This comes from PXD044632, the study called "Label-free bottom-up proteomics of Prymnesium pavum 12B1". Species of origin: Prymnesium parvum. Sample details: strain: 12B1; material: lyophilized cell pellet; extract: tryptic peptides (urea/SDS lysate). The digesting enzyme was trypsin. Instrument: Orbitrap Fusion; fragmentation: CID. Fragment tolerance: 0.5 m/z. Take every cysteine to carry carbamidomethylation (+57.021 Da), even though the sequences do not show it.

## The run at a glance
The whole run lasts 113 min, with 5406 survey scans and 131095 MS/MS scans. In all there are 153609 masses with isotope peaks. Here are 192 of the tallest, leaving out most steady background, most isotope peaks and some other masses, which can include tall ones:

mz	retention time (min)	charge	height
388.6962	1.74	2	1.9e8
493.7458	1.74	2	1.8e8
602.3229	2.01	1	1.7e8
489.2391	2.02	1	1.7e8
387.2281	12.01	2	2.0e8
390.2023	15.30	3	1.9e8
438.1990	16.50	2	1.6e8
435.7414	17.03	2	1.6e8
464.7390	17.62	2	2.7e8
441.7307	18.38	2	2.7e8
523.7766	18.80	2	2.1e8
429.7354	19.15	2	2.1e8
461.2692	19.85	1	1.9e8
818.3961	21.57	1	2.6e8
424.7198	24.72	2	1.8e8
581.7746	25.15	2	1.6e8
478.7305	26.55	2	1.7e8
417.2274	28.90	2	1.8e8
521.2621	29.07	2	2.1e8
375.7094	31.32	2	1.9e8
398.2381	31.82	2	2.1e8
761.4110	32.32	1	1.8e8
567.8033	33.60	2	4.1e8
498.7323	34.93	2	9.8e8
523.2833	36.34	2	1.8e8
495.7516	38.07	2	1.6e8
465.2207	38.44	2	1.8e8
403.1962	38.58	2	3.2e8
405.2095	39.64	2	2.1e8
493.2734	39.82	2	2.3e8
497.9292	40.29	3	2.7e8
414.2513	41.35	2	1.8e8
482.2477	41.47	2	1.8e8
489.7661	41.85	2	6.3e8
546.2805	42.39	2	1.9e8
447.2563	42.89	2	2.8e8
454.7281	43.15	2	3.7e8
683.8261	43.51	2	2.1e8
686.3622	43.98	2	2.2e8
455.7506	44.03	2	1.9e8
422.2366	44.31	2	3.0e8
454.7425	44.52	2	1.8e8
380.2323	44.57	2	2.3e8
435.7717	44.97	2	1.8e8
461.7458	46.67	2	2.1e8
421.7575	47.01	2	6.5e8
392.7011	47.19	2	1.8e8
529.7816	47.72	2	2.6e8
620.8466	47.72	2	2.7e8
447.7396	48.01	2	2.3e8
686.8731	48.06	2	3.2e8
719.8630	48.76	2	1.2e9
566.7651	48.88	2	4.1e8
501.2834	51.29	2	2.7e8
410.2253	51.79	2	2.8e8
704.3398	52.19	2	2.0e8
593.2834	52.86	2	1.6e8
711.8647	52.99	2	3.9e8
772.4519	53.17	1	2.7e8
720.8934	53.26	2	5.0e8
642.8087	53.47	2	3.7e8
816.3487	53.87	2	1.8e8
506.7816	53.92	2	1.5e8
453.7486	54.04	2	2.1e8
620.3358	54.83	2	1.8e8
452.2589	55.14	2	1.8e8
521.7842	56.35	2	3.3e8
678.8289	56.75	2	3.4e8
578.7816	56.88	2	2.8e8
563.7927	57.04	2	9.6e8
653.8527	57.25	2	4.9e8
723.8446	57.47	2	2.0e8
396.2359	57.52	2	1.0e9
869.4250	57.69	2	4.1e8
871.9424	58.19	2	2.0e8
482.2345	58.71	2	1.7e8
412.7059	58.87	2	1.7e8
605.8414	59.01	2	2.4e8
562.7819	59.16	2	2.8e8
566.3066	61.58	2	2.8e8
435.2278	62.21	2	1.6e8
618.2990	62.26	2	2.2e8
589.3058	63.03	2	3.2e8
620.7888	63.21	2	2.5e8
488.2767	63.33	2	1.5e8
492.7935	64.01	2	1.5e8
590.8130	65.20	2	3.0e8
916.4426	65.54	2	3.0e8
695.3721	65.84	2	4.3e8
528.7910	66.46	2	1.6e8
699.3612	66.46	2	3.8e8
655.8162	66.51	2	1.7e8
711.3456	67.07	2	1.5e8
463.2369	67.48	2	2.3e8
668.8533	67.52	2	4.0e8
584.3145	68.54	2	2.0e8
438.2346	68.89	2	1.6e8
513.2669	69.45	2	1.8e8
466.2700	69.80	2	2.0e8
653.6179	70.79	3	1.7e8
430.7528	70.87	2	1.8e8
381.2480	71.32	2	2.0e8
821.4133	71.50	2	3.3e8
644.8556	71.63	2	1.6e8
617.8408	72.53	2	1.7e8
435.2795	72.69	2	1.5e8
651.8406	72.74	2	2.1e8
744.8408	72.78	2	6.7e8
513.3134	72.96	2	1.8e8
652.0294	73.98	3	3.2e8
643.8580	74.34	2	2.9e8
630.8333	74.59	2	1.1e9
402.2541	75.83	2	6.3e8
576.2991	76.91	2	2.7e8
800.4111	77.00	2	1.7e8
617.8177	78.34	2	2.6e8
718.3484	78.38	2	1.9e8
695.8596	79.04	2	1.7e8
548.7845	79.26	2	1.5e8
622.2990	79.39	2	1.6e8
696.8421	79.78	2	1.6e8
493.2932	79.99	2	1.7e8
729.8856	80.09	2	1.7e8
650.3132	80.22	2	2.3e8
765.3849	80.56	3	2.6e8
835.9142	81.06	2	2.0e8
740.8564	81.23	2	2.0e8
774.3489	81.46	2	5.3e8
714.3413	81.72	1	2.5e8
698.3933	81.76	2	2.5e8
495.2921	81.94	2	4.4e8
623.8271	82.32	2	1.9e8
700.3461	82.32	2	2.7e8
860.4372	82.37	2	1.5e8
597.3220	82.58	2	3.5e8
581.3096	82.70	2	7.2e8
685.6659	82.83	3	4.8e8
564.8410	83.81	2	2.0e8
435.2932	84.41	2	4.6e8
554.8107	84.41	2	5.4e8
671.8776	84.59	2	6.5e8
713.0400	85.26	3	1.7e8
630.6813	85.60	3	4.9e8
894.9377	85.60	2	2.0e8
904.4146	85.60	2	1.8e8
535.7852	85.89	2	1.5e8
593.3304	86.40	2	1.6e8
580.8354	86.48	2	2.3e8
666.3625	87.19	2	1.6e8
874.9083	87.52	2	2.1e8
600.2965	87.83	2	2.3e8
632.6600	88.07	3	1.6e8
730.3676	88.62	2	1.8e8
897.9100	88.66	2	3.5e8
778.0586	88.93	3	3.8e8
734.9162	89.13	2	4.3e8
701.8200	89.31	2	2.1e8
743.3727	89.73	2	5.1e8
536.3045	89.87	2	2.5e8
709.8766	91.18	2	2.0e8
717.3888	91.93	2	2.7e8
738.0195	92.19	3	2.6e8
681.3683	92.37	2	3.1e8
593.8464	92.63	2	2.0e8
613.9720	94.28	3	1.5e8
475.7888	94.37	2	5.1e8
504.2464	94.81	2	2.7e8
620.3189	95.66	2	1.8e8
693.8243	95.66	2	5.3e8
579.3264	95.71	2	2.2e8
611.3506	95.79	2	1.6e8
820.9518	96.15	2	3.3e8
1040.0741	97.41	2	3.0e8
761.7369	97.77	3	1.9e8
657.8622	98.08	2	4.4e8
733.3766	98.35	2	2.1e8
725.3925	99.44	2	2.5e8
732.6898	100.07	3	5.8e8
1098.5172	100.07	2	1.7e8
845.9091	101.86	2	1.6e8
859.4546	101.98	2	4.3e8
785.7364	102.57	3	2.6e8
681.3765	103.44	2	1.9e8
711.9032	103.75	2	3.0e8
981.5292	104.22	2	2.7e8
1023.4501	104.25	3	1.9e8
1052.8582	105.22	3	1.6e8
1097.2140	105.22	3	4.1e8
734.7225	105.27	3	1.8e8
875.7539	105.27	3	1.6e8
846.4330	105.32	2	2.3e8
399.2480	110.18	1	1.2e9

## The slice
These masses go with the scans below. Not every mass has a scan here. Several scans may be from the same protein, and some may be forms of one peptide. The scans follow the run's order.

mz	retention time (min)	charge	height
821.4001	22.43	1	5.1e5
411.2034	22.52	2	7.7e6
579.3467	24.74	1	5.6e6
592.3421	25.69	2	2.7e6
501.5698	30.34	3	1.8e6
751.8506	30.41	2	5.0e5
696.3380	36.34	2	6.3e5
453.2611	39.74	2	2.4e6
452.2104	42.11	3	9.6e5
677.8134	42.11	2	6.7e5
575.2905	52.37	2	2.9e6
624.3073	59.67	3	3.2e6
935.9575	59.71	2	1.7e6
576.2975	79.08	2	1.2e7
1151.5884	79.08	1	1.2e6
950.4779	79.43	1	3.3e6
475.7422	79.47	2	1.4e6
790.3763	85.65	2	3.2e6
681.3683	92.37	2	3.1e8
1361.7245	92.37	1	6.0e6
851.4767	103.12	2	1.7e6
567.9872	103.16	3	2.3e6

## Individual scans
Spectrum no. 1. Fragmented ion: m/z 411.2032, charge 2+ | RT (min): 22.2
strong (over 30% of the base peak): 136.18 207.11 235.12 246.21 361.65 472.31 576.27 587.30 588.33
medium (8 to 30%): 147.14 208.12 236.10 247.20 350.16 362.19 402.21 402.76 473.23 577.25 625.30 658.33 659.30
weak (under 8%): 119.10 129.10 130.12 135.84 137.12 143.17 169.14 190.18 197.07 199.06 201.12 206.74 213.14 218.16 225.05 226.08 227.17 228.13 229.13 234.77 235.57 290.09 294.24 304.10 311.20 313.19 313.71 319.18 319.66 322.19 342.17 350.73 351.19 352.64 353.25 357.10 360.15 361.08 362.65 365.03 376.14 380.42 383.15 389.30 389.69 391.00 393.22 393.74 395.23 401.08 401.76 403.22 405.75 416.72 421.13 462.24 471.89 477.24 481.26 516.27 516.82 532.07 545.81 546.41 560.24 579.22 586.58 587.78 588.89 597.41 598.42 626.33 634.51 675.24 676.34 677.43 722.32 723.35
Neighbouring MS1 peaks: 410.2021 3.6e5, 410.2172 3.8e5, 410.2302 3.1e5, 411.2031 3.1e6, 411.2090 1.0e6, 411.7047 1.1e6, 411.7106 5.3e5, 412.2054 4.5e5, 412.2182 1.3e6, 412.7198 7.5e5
Peak assignments: 129.10 is y(1)-H2O, 147.14 is y(1), 207.11 is a(2), 235.12 is b(2), 246.21 is y(2), 350.16 is b(3), 402.21 is prec-H2O++, 472.31 is y(4), 473.23 is y(4) isotope, 576.27 is b(5), 577.25 is b(5) isotope, 587.30 is y(5), 658.33 is y(6), 675.24 is b(6), 676.34 is b(6) isotope
Rank 1: YADPEVK (confidence 95%)
Source protein: Uncharacterized protein (AB1Y20_011271, A0AB34IPY8)

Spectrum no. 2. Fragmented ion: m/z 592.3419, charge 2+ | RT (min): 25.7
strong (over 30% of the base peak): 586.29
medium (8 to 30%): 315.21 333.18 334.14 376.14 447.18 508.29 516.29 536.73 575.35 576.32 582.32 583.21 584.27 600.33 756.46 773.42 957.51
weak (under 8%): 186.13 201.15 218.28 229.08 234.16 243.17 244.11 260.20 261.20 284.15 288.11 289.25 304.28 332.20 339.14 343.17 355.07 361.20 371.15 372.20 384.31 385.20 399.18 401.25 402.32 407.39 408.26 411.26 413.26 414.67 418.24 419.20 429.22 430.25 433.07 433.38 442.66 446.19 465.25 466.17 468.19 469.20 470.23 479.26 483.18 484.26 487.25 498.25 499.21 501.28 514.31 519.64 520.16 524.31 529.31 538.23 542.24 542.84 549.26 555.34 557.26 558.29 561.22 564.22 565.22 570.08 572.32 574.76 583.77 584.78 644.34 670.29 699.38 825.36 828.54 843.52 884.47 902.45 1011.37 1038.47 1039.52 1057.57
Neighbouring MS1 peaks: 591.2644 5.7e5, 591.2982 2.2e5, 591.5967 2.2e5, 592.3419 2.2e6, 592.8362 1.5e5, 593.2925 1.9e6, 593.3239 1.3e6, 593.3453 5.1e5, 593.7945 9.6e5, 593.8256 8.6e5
Peak assignments: -
Rank 1: not identified

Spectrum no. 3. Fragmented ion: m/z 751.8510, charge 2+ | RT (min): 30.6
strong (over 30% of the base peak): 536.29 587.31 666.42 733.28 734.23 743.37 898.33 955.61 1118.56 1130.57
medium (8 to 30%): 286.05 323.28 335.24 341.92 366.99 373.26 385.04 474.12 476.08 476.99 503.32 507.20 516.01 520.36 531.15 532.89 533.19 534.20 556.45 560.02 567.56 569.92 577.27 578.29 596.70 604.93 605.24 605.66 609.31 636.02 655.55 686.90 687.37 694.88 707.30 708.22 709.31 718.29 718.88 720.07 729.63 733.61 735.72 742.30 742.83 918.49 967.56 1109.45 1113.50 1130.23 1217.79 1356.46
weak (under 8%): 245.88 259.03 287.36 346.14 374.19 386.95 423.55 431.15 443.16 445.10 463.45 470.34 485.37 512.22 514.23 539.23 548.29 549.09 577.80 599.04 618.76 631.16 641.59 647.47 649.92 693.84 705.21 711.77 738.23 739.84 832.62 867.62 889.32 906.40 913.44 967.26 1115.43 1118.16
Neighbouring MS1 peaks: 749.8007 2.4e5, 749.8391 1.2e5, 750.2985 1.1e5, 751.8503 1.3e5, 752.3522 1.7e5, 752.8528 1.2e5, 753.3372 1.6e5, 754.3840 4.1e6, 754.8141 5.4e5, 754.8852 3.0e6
Peak assignments: 286.05 is b(3), 373.26 is y(3), 385.04 is b(4), 520.36 is a(5), 531.15 is b(5)-NH3, 536.29 is y(4), 548.29 is b(5), 560.02 is y(9)++, 587.31 is b(6)-H2O, 605.24 is b(6), 609.31 is y(10)++, 647.47 is y(5)-NH3, 666.42 is y(11)++, 742.83 is prec-H2O++, 898.33 is y(7), 955.61 is y(8), 967.56 is b(9), 1113.50 is b(10)-NH3, 1118.56 is y(9), 1130.57 is b(10), 1217.79 is y(10), 1356.46 is b(12)
Rank 1: GNNVYGPHQYPEK (confidence 99%)
Source protein: NAD(P)-binding domain-containing protein (AB1Y20_022834, A0AB34JEV9)

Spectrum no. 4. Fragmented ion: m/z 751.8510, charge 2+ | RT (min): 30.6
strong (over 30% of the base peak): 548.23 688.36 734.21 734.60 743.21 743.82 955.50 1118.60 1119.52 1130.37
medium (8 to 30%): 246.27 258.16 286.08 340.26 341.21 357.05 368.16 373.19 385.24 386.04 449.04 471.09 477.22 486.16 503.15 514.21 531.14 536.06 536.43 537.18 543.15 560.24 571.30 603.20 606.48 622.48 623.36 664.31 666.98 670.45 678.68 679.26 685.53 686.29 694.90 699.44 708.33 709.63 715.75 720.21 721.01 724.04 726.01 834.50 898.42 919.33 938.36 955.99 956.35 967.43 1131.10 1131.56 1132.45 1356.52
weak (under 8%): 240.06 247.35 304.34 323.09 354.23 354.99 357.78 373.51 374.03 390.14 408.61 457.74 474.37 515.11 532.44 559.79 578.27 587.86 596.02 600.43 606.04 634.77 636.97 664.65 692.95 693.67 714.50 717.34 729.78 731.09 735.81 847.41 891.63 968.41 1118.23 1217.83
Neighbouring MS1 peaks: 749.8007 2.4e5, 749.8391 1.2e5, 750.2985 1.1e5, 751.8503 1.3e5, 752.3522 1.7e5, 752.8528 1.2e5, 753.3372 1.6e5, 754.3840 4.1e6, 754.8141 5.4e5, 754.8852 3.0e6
Same precursor as scan 3 and at about the same time. Shared peaks include that scan's b(10), b(12), y(3), y(4), y(7), y(8), y(9) and y(9)++.
Peak assignments: 258.16 is a(3) or y(2)-H2O, 286.08 is b(3), 357.05 is a(4), 368.16 is b(4)-NH3, 373.19 is y(3), 385.24 is b(4), 531.14 is b(5)-NH3, 536.43 is y(4), 548.23 is b(5), 559.79 is y(9)++, 664.31 is y(5), 743.21 is prec-H2O++, 743.82 is prec-NH3++, 898.42 is y(7), 955.50 is y(8), 967.43 is b(9), 968.41 is b(9) isotope, 1118.60 is y(9), 1119.52 is y(9) isotope, 1130.37 is b(10), 1356.52 is b(12)
Rank 1: GNNVYGPHQYPEK (confidence 99%)
Source protein: NAD(P)-binding domain-containing protein (AB1Y20_022834, A0AB34JEV9)

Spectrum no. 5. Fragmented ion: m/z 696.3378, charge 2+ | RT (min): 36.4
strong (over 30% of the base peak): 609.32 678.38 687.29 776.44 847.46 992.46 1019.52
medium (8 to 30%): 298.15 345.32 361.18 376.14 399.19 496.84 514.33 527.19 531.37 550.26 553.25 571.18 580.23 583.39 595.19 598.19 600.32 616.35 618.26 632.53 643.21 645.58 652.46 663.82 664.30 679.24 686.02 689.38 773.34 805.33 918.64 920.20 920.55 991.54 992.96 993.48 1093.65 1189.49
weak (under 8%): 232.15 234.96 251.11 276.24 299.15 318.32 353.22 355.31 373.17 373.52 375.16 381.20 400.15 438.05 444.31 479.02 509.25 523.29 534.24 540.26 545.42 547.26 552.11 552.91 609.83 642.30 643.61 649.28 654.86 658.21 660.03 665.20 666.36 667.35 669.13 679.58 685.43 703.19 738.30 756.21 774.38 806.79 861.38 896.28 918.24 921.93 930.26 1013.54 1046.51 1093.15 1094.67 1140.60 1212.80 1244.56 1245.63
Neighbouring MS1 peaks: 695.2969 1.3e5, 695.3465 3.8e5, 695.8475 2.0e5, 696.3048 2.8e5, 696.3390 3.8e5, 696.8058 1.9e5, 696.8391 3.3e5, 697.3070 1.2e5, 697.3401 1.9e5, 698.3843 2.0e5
Peak assignments: 232.15 is y(2), 345.32 is y(7)++ or a(4), 355.31 is b(4)-H2O, 361.18 is y(3), 373.17 is b(4), 514.33 is y(5)-NH3, 527.19 is b(6)-H2O, 531.37 is y(5), 545.42 is b(6), 600.32 is y(6)-H2O or y(13)-H2O++, 609.32 is y(13)++, 616.35 is b(7), 618.26 is y(6), 685.43 is b(8)-H2O, 687.29 is prec-H2O++, 689.38 is y(7), 774.38 is b(9), 776.44 is y(8), 847.46 is y(9), 861.38 is b(10), 1013.54 is b(12)-H2O, 1019.52 is y(11)
Rank 1: SSPTTAASASGIEGR (confidence 99%)
Source protein: C2 domain-containing protein (AB1Y20_009104, A0AB34K182)

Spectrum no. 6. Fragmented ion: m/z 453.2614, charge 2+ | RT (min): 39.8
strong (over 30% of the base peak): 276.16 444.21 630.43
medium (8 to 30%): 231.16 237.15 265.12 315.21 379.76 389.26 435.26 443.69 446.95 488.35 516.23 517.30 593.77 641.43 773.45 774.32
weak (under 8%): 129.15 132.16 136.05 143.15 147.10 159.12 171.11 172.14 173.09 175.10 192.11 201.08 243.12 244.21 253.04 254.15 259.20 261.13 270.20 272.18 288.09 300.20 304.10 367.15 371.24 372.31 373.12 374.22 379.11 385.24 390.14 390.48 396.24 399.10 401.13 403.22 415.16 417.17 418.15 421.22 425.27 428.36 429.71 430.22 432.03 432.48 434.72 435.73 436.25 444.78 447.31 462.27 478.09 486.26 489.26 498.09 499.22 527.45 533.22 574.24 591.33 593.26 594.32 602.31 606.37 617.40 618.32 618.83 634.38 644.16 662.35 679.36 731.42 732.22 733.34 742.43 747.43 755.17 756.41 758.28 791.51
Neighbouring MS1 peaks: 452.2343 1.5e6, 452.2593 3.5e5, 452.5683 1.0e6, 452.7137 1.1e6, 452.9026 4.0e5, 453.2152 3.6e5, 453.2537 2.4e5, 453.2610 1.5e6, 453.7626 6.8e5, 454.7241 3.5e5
Peak assignments: 175.10 is y(1), 276.16 is b(2), 304.10 is y(2), 371.24 is b(3)-H2O, 379.76 is y(6)++, 389.26 is b(3), 390.14 is b(3) isotope, 403.22 is y(3), 444.21 is prec-H2O++, 486.26 is b(4)-NH3, 517.30 is y(4), 630.43 is y(5), 731.42 is b(6)
Rank 1: FKLNVER (confidence 99%)
Source protein: Uncharacterized protein (AB1Y20_011271, A0AB34IPY8)

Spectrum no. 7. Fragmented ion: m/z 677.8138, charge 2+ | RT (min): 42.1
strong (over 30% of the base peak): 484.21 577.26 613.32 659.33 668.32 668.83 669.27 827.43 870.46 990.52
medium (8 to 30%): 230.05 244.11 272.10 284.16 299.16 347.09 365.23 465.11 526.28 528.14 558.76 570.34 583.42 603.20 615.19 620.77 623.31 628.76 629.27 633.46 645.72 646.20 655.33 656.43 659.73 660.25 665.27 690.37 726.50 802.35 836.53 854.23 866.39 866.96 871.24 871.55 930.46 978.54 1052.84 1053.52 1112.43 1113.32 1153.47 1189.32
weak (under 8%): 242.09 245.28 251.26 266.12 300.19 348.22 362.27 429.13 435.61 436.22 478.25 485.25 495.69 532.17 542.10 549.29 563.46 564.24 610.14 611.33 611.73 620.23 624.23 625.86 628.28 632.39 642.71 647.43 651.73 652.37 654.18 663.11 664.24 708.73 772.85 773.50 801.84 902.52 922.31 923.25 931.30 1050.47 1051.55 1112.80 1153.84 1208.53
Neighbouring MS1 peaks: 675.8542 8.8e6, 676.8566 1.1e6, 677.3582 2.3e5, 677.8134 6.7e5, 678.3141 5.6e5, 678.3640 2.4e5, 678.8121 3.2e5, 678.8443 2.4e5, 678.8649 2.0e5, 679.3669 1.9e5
Peak assignments: 266.12 is y(2)-H2O, 284.16 is y(2), 347.09 is b(3)-H2O, 365.23 is b(3), 484.21 is y(4), 485.25 is y(4) isotope, 528.14 is b(4), 577.26 is y(9)++, 611.33 is b(5)-H2O, 613.32 is y(5), 620.77 is y(10)++, 629.27 is b(5), 668.32 is prec-H2O++, 726.50 is y(6), 827.43 is y(7), 990.52 is y(8), 1053.52 is b(9)-H2O, 1153.47 is y(9), 1208.53 is b(10)
Rank 1: NSYYTLEEAHK (confidence 99%)
Source protein: SUI1 domain-containing protein (AB1Y20_000443, A0AB34K853)

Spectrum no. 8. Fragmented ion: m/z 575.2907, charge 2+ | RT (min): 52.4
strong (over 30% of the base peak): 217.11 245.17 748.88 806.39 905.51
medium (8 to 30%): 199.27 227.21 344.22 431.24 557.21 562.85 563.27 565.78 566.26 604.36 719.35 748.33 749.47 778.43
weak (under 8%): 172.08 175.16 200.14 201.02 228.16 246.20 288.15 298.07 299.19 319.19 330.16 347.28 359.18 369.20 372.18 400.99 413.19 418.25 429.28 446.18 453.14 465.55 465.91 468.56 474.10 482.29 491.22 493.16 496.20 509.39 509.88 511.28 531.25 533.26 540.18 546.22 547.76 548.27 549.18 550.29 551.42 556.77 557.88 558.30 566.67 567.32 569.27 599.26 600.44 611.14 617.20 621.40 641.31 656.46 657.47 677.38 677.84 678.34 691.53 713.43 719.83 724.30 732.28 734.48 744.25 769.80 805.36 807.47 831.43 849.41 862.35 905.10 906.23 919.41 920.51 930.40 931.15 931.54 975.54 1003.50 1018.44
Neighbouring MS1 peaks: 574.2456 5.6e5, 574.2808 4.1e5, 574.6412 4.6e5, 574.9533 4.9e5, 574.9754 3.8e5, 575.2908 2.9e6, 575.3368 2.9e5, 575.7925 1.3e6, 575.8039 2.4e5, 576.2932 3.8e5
Peak assignments: 217.11 is a(2), 227.21 is b(2)-H2O, 245.17 is b(2), 319.19 is y(3), 344.22 is b(3), 413.19 is b(4)-H2O, 418.25 is y(4), 431.24 is b(4), 533.26 is y(5), 546.22 is b(5), 566.26 is prec-H2O++, 599.26 is b(6)-H2O, 604.36 is y(6), 719.35 is y(7), 732.28 is b(7), 806.39 is y(8), 807.47 is y(8) isotope, 831.43 is b(8), 905.51 is y(9), 1003.50 is b(10)
Rank 1: MLVSDADVTAK (confidence 99%)
Source protein: SUI1 domain-containing protein (AB1Y20_000443, A0AB34K853)

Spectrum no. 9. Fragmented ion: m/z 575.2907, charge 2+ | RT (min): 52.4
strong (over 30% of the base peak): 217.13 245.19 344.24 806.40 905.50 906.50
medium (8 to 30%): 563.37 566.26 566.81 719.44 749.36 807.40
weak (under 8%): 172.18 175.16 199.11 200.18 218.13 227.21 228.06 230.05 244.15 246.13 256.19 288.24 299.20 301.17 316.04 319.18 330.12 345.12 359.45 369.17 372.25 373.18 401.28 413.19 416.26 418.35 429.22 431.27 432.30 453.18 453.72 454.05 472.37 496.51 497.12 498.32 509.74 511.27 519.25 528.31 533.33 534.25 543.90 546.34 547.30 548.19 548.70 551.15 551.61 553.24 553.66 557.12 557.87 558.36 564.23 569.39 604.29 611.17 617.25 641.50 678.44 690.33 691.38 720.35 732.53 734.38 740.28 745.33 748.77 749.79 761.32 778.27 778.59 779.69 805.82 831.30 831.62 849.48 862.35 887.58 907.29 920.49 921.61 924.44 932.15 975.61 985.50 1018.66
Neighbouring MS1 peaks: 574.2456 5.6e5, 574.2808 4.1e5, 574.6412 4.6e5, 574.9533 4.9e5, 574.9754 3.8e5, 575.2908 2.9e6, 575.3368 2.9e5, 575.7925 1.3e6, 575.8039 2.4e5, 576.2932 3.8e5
Same precursor as scan 8 and at about the same time. The peaks in common include scan 8's b(5), y(3), y(4), y(5), y(6), y(7), y(8) and y(9).
Peak assignments: 217.13 is a(2), 227.21 is b(2)-H2O, 245.19 is b(2), 319.18 is y(3), 344.24 is b(3), 401.28 is y(4)-NH3, 413.19 is b(4)-H2O, 418.35 is y(4), 431.27 is b(4), 432.30 is b(4) isotope, 528.31 is b(5)-H2O, 533.33 is y(5), 546.34 is b(5), 547.30 is b(5) isotope, 566.26 is prec-H2O++, 604.29 is y(6), 617.25 is b(6), 719.44 is y(7), 720.35 is y(7) isotope, 806.40 is y(8), 807.40 is y(8) isotope, 905.50 is y(9), 906.50 is y(9) isotope, 985.50 is b(10)-H2O, 1018.66 is y(10)
Rank 1: MLVSDADVTAK (confidence 99%)
Source protein: SUI1 domain-containing protein (AB1Y20_000443, A0AB34K853)

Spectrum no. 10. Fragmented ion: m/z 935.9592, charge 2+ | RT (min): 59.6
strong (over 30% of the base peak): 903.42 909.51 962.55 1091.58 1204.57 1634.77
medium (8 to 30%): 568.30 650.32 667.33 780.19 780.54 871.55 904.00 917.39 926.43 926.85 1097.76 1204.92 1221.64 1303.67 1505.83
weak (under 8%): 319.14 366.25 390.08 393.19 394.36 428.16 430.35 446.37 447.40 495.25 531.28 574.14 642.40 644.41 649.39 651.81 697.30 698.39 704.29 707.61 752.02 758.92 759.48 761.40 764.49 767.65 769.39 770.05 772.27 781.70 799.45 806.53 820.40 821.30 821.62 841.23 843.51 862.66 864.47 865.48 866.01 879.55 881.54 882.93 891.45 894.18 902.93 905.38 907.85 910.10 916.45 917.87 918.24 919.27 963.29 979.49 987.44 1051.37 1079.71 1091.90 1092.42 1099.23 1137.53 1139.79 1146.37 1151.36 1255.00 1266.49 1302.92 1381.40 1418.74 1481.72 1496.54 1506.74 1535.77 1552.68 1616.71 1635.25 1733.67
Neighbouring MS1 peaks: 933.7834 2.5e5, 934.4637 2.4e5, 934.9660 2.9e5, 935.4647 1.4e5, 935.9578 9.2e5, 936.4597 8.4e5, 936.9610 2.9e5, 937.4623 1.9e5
Peak assignments: 366.25 is b(3), 568.30 is b(5), 649.39 is b(6)-H2O, 650.32 is y(6), 667.33 is b(6), 764.49 is y(7), 780.54 is b(7), 781.70 is b(7) isotope, 891.45 is b(8)-H2O, 909.51 is b(8), 926.85 is prec-H2O++, 962.55 is y(9), 1091.58 is y(10), 1204.57 is y(11), 1221.64 is b(11), 1303.67 is y(12), 1418.74 is y(13), 1481.72 is b(13), 1505.83 is y(14), 1506.74 is y(14) isotope, 1535.77 is b(14)-NH3, 1552.68 is b(14), 1634.77 is y(15)
Rank 1: HVESDVLEPTNPYAATK (confidence 99%)
Source protein: NAD(P)-binding domain-containing protein (AB1Y20_022834, A0AB34JEV9)

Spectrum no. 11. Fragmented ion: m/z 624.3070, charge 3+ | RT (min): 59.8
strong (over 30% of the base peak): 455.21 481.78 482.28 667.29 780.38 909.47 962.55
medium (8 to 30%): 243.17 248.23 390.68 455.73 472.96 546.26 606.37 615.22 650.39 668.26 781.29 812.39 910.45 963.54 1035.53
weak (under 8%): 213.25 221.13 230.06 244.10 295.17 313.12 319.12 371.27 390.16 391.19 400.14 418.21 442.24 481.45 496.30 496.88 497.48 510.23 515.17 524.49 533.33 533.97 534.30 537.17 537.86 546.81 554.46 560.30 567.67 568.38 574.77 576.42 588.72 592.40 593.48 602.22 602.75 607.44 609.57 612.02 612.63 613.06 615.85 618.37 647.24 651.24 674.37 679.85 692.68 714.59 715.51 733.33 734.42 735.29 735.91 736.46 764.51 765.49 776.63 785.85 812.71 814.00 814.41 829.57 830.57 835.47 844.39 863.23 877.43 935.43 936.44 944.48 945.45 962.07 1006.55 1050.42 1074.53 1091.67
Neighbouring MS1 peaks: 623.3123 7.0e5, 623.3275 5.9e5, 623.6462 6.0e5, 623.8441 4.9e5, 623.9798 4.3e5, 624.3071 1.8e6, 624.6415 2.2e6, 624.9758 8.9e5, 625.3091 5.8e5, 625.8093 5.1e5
The same neutral mass as scan 10, at another charge and at about the same time. Shared peaks include that scan's b(6), b(7), b(8), y(6), y(7) and y(9).
Peak assignments: 248.23 is y(2), 390.68 is b(7)++, 455.21 is b(8)++, 472.96 is y(9)-H2O++, 481.78 is y(9)++, 546.26 is y(10)++, 650.39 is y(6), 651.24 is y(6) isotope, 667.29 is b(6), 668.26 is b(6) isotope, 764.51 is y(7), 765.49 is y(7) isotope, 780.38 is b(7), 781.29 is b(7) isotope, 812.39 is b(15)++, 909.47 is b(8), 910.45 is b(8) isotope, 962.55 is y(9), 963.54 is y(9) isotope, 1006.55 is b(9)
Rank 1: HVESDVLEPTNPYAATK (confidence 99%)
Source protein: NAD(P)-binding domain-containing protein (AB1Y20_022834, A0AB34JEV9)

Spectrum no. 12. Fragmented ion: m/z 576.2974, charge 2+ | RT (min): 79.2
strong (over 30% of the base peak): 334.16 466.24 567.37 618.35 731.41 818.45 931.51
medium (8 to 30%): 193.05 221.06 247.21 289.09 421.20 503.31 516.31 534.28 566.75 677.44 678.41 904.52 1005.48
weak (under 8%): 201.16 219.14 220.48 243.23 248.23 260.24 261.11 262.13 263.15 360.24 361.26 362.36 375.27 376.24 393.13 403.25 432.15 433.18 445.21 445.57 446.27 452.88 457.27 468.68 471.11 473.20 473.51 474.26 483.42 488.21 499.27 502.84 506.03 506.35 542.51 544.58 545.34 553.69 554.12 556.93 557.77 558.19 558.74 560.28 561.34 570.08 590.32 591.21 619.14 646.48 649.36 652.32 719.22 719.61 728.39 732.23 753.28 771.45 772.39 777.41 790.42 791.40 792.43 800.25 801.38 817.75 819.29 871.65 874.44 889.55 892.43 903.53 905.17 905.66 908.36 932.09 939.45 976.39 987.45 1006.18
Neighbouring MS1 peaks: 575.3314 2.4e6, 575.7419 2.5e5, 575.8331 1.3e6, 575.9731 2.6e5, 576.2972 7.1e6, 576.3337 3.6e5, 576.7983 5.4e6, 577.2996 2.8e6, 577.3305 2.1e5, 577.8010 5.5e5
Peak assignments: 193.05 is a(2), 221.06 is b(2), 260.24 is y(2), 334.16 is b(3), 375.27 is y(3), 376.24 is y(3) isotope, 403.25 is b(4)-H2O, 421.20 is b(4), 466.24 is y(8)++, 503.31 is y(4), 506.35 is a(5), 516.31 is b(5)-H2O, 534.28 is b(5), 567.37 is prec-H2O++, 618.35 is y(5), 649.36 is b(6), 731.41 is y(6), 732.23 is y(6) isotope, 777.41 is b(7), 818.45 is y(7), 819.29 is y(7) isotope, 892.43 is b(8), 931.51 is y(8), 987.45 is b(9)-H2O, 1005.48 is b(9)
Rank 1: GYLSLDQDLK (confidence 99%)
Source protein: Uncharacterized protein (AB1Y20_011271, A0AB34IPY8)

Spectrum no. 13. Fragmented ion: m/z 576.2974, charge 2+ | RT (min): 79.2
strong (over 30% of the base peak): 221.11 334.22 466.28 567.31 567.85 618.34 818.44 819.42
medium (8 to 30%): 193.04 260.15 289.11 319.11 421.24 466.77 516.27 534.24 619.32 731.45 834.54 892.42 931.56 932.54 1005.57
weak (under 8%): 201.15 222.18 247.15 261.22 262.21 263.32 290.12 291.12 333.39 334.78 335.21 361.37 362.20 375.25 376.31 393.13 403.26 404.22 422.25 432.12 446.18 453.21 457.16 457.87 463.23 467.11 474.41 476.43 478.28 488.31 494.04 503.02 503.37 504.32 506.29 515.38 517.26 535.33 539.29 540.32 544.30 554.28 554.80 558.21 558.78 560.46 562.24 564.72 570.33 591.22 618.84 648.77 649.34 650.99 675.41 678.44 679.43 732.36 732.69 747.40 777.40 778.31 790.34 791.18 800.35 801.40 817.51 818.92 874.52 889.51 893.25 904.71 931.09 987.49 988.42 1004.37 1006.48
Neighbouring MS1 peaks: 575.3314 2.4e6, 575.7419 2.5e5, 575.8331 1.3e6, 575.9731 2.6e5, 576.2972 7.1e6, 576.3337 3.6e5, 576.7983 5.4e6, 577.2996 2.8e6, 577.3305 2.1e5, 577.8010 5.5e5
The same precursor as scan 12 and at about the same time. The peaks in common include scan 12's y(2), y(3), y(4), y(5), y(6), y(7), y(8) and y(8)++.
Peak assignments: 193.04 is a(2), 221.11 is b(2), 260.15 is y(2), 334.22 is b(3), 375.25 is y(3), 376.31 is y(3) isotope, 403.26 is b(4)-H2O, 404.22 is b(4)-H2O isotope, 421.24 is b(4), 422.25 is b(4) isotope, 466.28 is y(8)++, 503.37 is y(4), 504.32 is y(4) isotope, 506.29 is a(5), 516.27 is b(5)-H2O, 517.26 is b(5)-H2O isotope, 534.24 is b(5), 535.33 is b(5) isotope, 567.31 is prec-H2O++, 618.34 is y(5), 649.34 is b(6), 731.45 is y(6), 732.36 is y(6) isotope, 777.40 is b(7), 778.31 is b(7) isotope, 800.35 is y(7)-H2O, 818.44 is y(7), 892.42 is b(8), 893.25 is b(8) isotope, 931.56 is y(8), 932.54 is y(8) isotope, 1005.57 is b(9), 1006.48 is b(9) isotope
Rank 1: GYLSLDQDLK (confidence 99%)
Source protein: Uncharacterized protein (AB1Y20_011271, A0AB34IPY8)

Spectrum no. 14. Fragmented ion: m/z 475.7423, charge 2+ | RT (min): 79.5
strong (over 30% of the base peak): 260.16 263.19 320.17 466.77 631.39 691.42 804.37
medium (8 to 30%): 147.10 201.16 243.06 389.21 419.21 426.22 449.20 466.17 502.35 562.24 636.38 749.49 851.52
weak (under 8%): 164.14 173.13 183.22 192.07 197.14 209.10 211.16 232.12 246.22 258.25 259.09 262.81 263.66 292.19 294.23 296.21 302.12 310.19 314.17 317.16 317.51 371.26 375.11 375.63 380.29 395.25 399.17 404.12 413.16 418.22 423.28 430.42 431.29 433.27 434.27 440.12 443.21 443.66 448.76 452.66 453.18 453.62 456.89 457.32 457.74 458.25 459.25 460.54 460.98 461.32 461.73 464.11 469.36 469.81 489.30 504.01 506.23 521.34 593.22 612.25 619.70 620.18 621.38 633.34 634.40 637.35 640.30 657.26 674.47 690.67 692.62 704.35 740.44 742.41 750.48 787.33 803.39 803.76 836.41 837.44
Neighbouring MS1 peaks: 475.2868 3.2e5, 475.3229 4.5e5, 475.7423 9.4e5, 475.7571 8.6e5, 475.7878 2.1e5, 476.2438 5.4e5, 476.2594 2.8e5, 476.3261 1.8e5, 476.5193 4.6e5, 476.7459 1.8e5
Peak assignments: 147.10 is y(1), 164.14 is a(1), 192.07 is b(1), 260.16 is y(2), 292.19 is a(2), 302.12 is b(2)-H2O, 320.17 is b(2), 389.21 is y(3), 449.20 is b(3), 466.77 is prec-H2O++, 502.35 is y(4), 562.24 is b(4), 631.39 is y(5), 691.42 is b(5), 787.33 is b(6)-NH3, 804.37 is b(6)
Rank 1: (fo)-YQEIEIK (confidence 90%)
Source protein: Uncharacterized protein (AB1Y20_011271, A0AB34IPY8)

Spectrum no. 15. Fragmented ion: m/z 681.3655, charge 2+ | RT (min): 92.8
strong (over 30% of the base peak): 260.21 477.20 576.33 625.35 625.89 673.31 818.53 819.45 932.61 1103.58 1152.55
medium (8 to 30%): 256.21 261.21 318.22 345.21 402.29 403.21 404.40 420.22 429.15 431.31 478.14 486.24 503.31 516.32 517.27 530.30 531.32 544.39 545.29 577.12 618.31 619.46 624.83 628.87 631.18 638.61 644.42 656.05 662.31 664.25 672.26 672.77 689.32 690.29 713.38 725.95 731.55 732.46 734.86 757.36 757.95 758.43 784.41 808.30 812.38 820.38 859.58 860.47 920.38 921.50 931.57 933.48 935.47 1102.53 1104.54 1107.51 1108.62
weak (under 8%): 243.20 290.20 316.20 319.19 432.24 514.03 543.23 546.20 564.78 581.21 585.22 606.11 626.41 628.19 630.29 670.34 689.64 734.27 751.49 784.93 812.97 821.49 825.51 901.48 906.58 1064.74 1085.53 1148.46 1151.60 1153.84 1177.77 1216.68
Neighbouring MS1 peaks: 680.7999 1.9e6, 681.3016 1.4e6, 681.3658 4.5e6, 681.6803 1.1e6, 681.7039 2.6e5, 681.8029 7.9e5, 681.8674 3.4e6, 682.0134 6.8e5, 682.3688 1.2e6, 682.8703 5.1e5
Compared with scan 12, the neutral mass is about 210.14 Da heavier. Shared peaks include scan 12's y(2), y(4), y(5), y(6), y(7) and y(8). Shifted by that mass: scan 12's b(2) to 431.31 (b(4) here), b(3) to 544.39 (b(5) here), b(6) to 859.58 (b(8) here), b(8) to 1102.53 (b(10) here).
Peak assignments: 243.20 is y(2)-NH3, 260.21 is y(2), 403.21 is a(4), 431.31 is b(4), 432.24 is b(4) isotope, 503.31 is y(4), 516.32 is a(5), 544.39 is b(5), 545.29 is b(5) isotope, 576.33 is y(10)++, 618.31 is y(5), 673.31 is prec-NH3++, 731.55 is y(6), 818.53 is y(7), 859.58 is b(8), 931.57 is y(8), 1085.53 is b(10)-NH3, 1102.53 is b(10), 1151.60 is y(10)
Rank 1: LPGYLSLDQDLK (confidence 99%)
Source protein: Uncharacterized protein (AB1Y20_011271, A0AB34IPY8)

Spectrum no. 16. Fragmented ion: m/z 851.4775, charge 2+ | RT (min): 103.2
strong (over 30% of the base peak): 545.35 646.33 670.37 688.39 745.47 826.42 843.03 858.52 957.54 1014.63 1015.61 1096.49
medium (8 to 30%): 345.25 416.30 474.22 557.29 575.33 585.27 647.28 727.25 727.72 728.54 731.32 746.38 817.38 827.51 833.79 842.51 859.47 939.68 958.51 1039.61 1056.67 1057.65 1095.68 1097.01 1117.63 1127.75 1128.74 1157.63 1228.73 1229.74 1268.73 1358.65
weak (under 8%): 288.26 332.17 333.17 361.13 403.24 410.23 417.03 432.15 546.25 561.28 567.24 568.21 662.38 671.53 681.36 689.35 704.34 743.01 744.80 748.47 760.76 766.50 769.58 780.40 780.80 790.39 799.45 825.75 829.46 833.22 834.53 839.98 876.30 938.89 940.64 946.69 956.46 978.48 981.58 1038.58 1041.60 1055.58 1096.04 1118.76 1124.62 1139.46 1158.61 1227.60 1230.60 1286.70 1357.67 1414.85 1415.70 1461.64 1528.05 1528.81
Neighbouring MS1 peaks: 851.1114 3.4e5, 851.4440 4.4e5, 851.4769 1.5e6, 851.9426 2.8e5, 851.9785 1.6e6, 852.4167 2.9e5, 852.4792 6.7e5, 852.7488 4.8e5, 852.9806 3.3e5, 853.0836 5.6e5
Peak assignments: 288.26 is y(2), 332.17 is b(3), 345.25 is y(3), 403.24 is b(4), 416.30 is y(4), 474.22 is b(5), 545.35 is y(5), 546.25 is y(5) isotope, 557.29 is b(6)-H2O, 575.33 is b(6), 646.33 is y(6), 647.28 is y(6) isotope, 670.37 is b(7)-H2O, 671.53 is b(7)-H2O isotope, 688.39 is b(7), 689.35 is b(7) isotope, 745.47 is y(7) or b(8), 826.42 is b(9)-H2O, 827.51 is b(9)-H2O isotope, 842.51 is prec-H2O++, 858.52 is y(8), 859.47 is y(8) isotope, 939.68 is y(9)-H2O or b(10)-H2O, 957.54 is y(9) or b(10), 1014.63 is y(10), 1015.61 is y(10) isotope, 1038.58 is b(11)-H2O, 1056.67 is b(11), 1057.65 is b(11) isotope, 1127.75 is y(11), 1128.74 is y(11) isotope, 1157.63 is b(12), 1158.61 is b(12) isotope, 1228.73 is y(12), 1229.74 is y(12) isotope, 1268.73 is b(13)-H2O, 1286.70 is b(13), 1357.67 is b(14), 1414.85 is b(15), 1415.70 is b(15) isotope
Rank 1: LAM(ox)AATLGVIVTEAGIR (confidence 99%)
Source protein: Uncharacterized protein (AB1Y20_011271, A0AB34IPY8)

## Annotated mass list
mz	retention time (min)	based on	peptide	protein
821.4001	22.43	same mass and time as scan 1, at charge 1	YADPEVK	Uncharacterized protein (A0AB34IPY8)
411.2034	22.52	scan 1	YADPEVK	Uncharacterized protein (A0AB34IPY8)
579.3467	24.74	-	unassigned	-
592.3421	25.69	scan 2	unassigned	-
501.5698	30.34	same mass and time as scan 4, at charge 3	GNNVYGPHQYPEK	NAD(P)-binding domain-containing protein (A0AB34JEV9)
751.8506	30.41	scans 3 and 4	GNNVYGPHQYPEK	NAD(P)-binding domain-containing protein (A0AB34JEV9)
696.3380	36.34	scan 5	SSPTTAASASGIEGR	C2 domain-containing protein (A0AB34K182)
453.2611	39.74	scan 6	FKLNVER	Uncharacterized protein (A0AB34IPY8)
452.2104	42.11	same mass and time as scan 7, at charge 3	NSYYTLEEAHK	SUI1 domain-containing protein (A0AB34K853)
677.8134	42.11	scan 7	NSYYTLEEAHK	SUI1 domain-containing protein (A0AB34K853)
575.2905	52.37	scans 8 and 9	MLVSDADVTAK	SUI1 domain-containing protein (A0AB34K853)
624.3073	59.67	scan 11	HVESDVLEPTNPYAATK	NAD(P)-binding domain-containing protein (A0AB34JEV9)
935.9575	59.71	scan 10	HVESDVLEPTNPYAATK	NAD(P)-binding domain-containing protein (A0AB34JEV9)
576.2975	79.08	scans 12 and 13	GYLSLDQDLK	Uncharacterized protein (A0AB34IPY8)
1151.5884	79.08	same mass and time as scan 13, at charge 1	GYLSLDQDLK	Uncharacterized protein (A0AB34IPY8)
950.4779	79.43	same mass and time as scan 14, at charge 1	(fo)-YQEIEIK	Uncharacterized protein (A0AB34IPY8)
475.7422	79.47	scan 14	(fo)-YQEIEIK	Uncharacterized protein (A0AB34IPY8)
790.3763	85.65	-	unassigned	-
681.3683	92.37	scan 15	LPGYLSLDQDLK	Uncharacterized protein (A0AB34IPY8)
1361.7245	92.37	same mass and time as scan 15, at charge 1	LPGYLSLDQDLK	Uncharacterized protein (A0AB34IPY8)
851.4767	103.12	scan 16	LAM(ox)AATLGVIVTEAGIR	Uncharacterized protein (A0AB34IPY8)
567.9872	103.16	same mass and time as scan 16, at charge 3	LAM(ox)AATLGVIVTEAGIR	Uncharacterized protein (A0AB34IPY8)

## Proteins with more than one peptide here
- Scans 1, 6, 12, 13, 14, 15 and 16: 6 peptides of Uncharacterized protein (AB1Y20_011271, A0AB34IPY8). These scans cover residues 133-139, 143-171, 228-234 and 236-242 of its 272 residues.
- Scans 3, 4, 10 and 11: 2 peptides of NAD(P)-binding domain-containing protein (AB1Y20_022834, A0AB34JEV9). These scans cover residues 158-174 and 197-209 of its 365 residues.
- Scans 7, 8 and 9: 2 peptides of SUI1 domain-containing protein (AB1Y20_000443, A0AB34K853). These scans cover residues 161-171 and 404-414 of its 752 residues.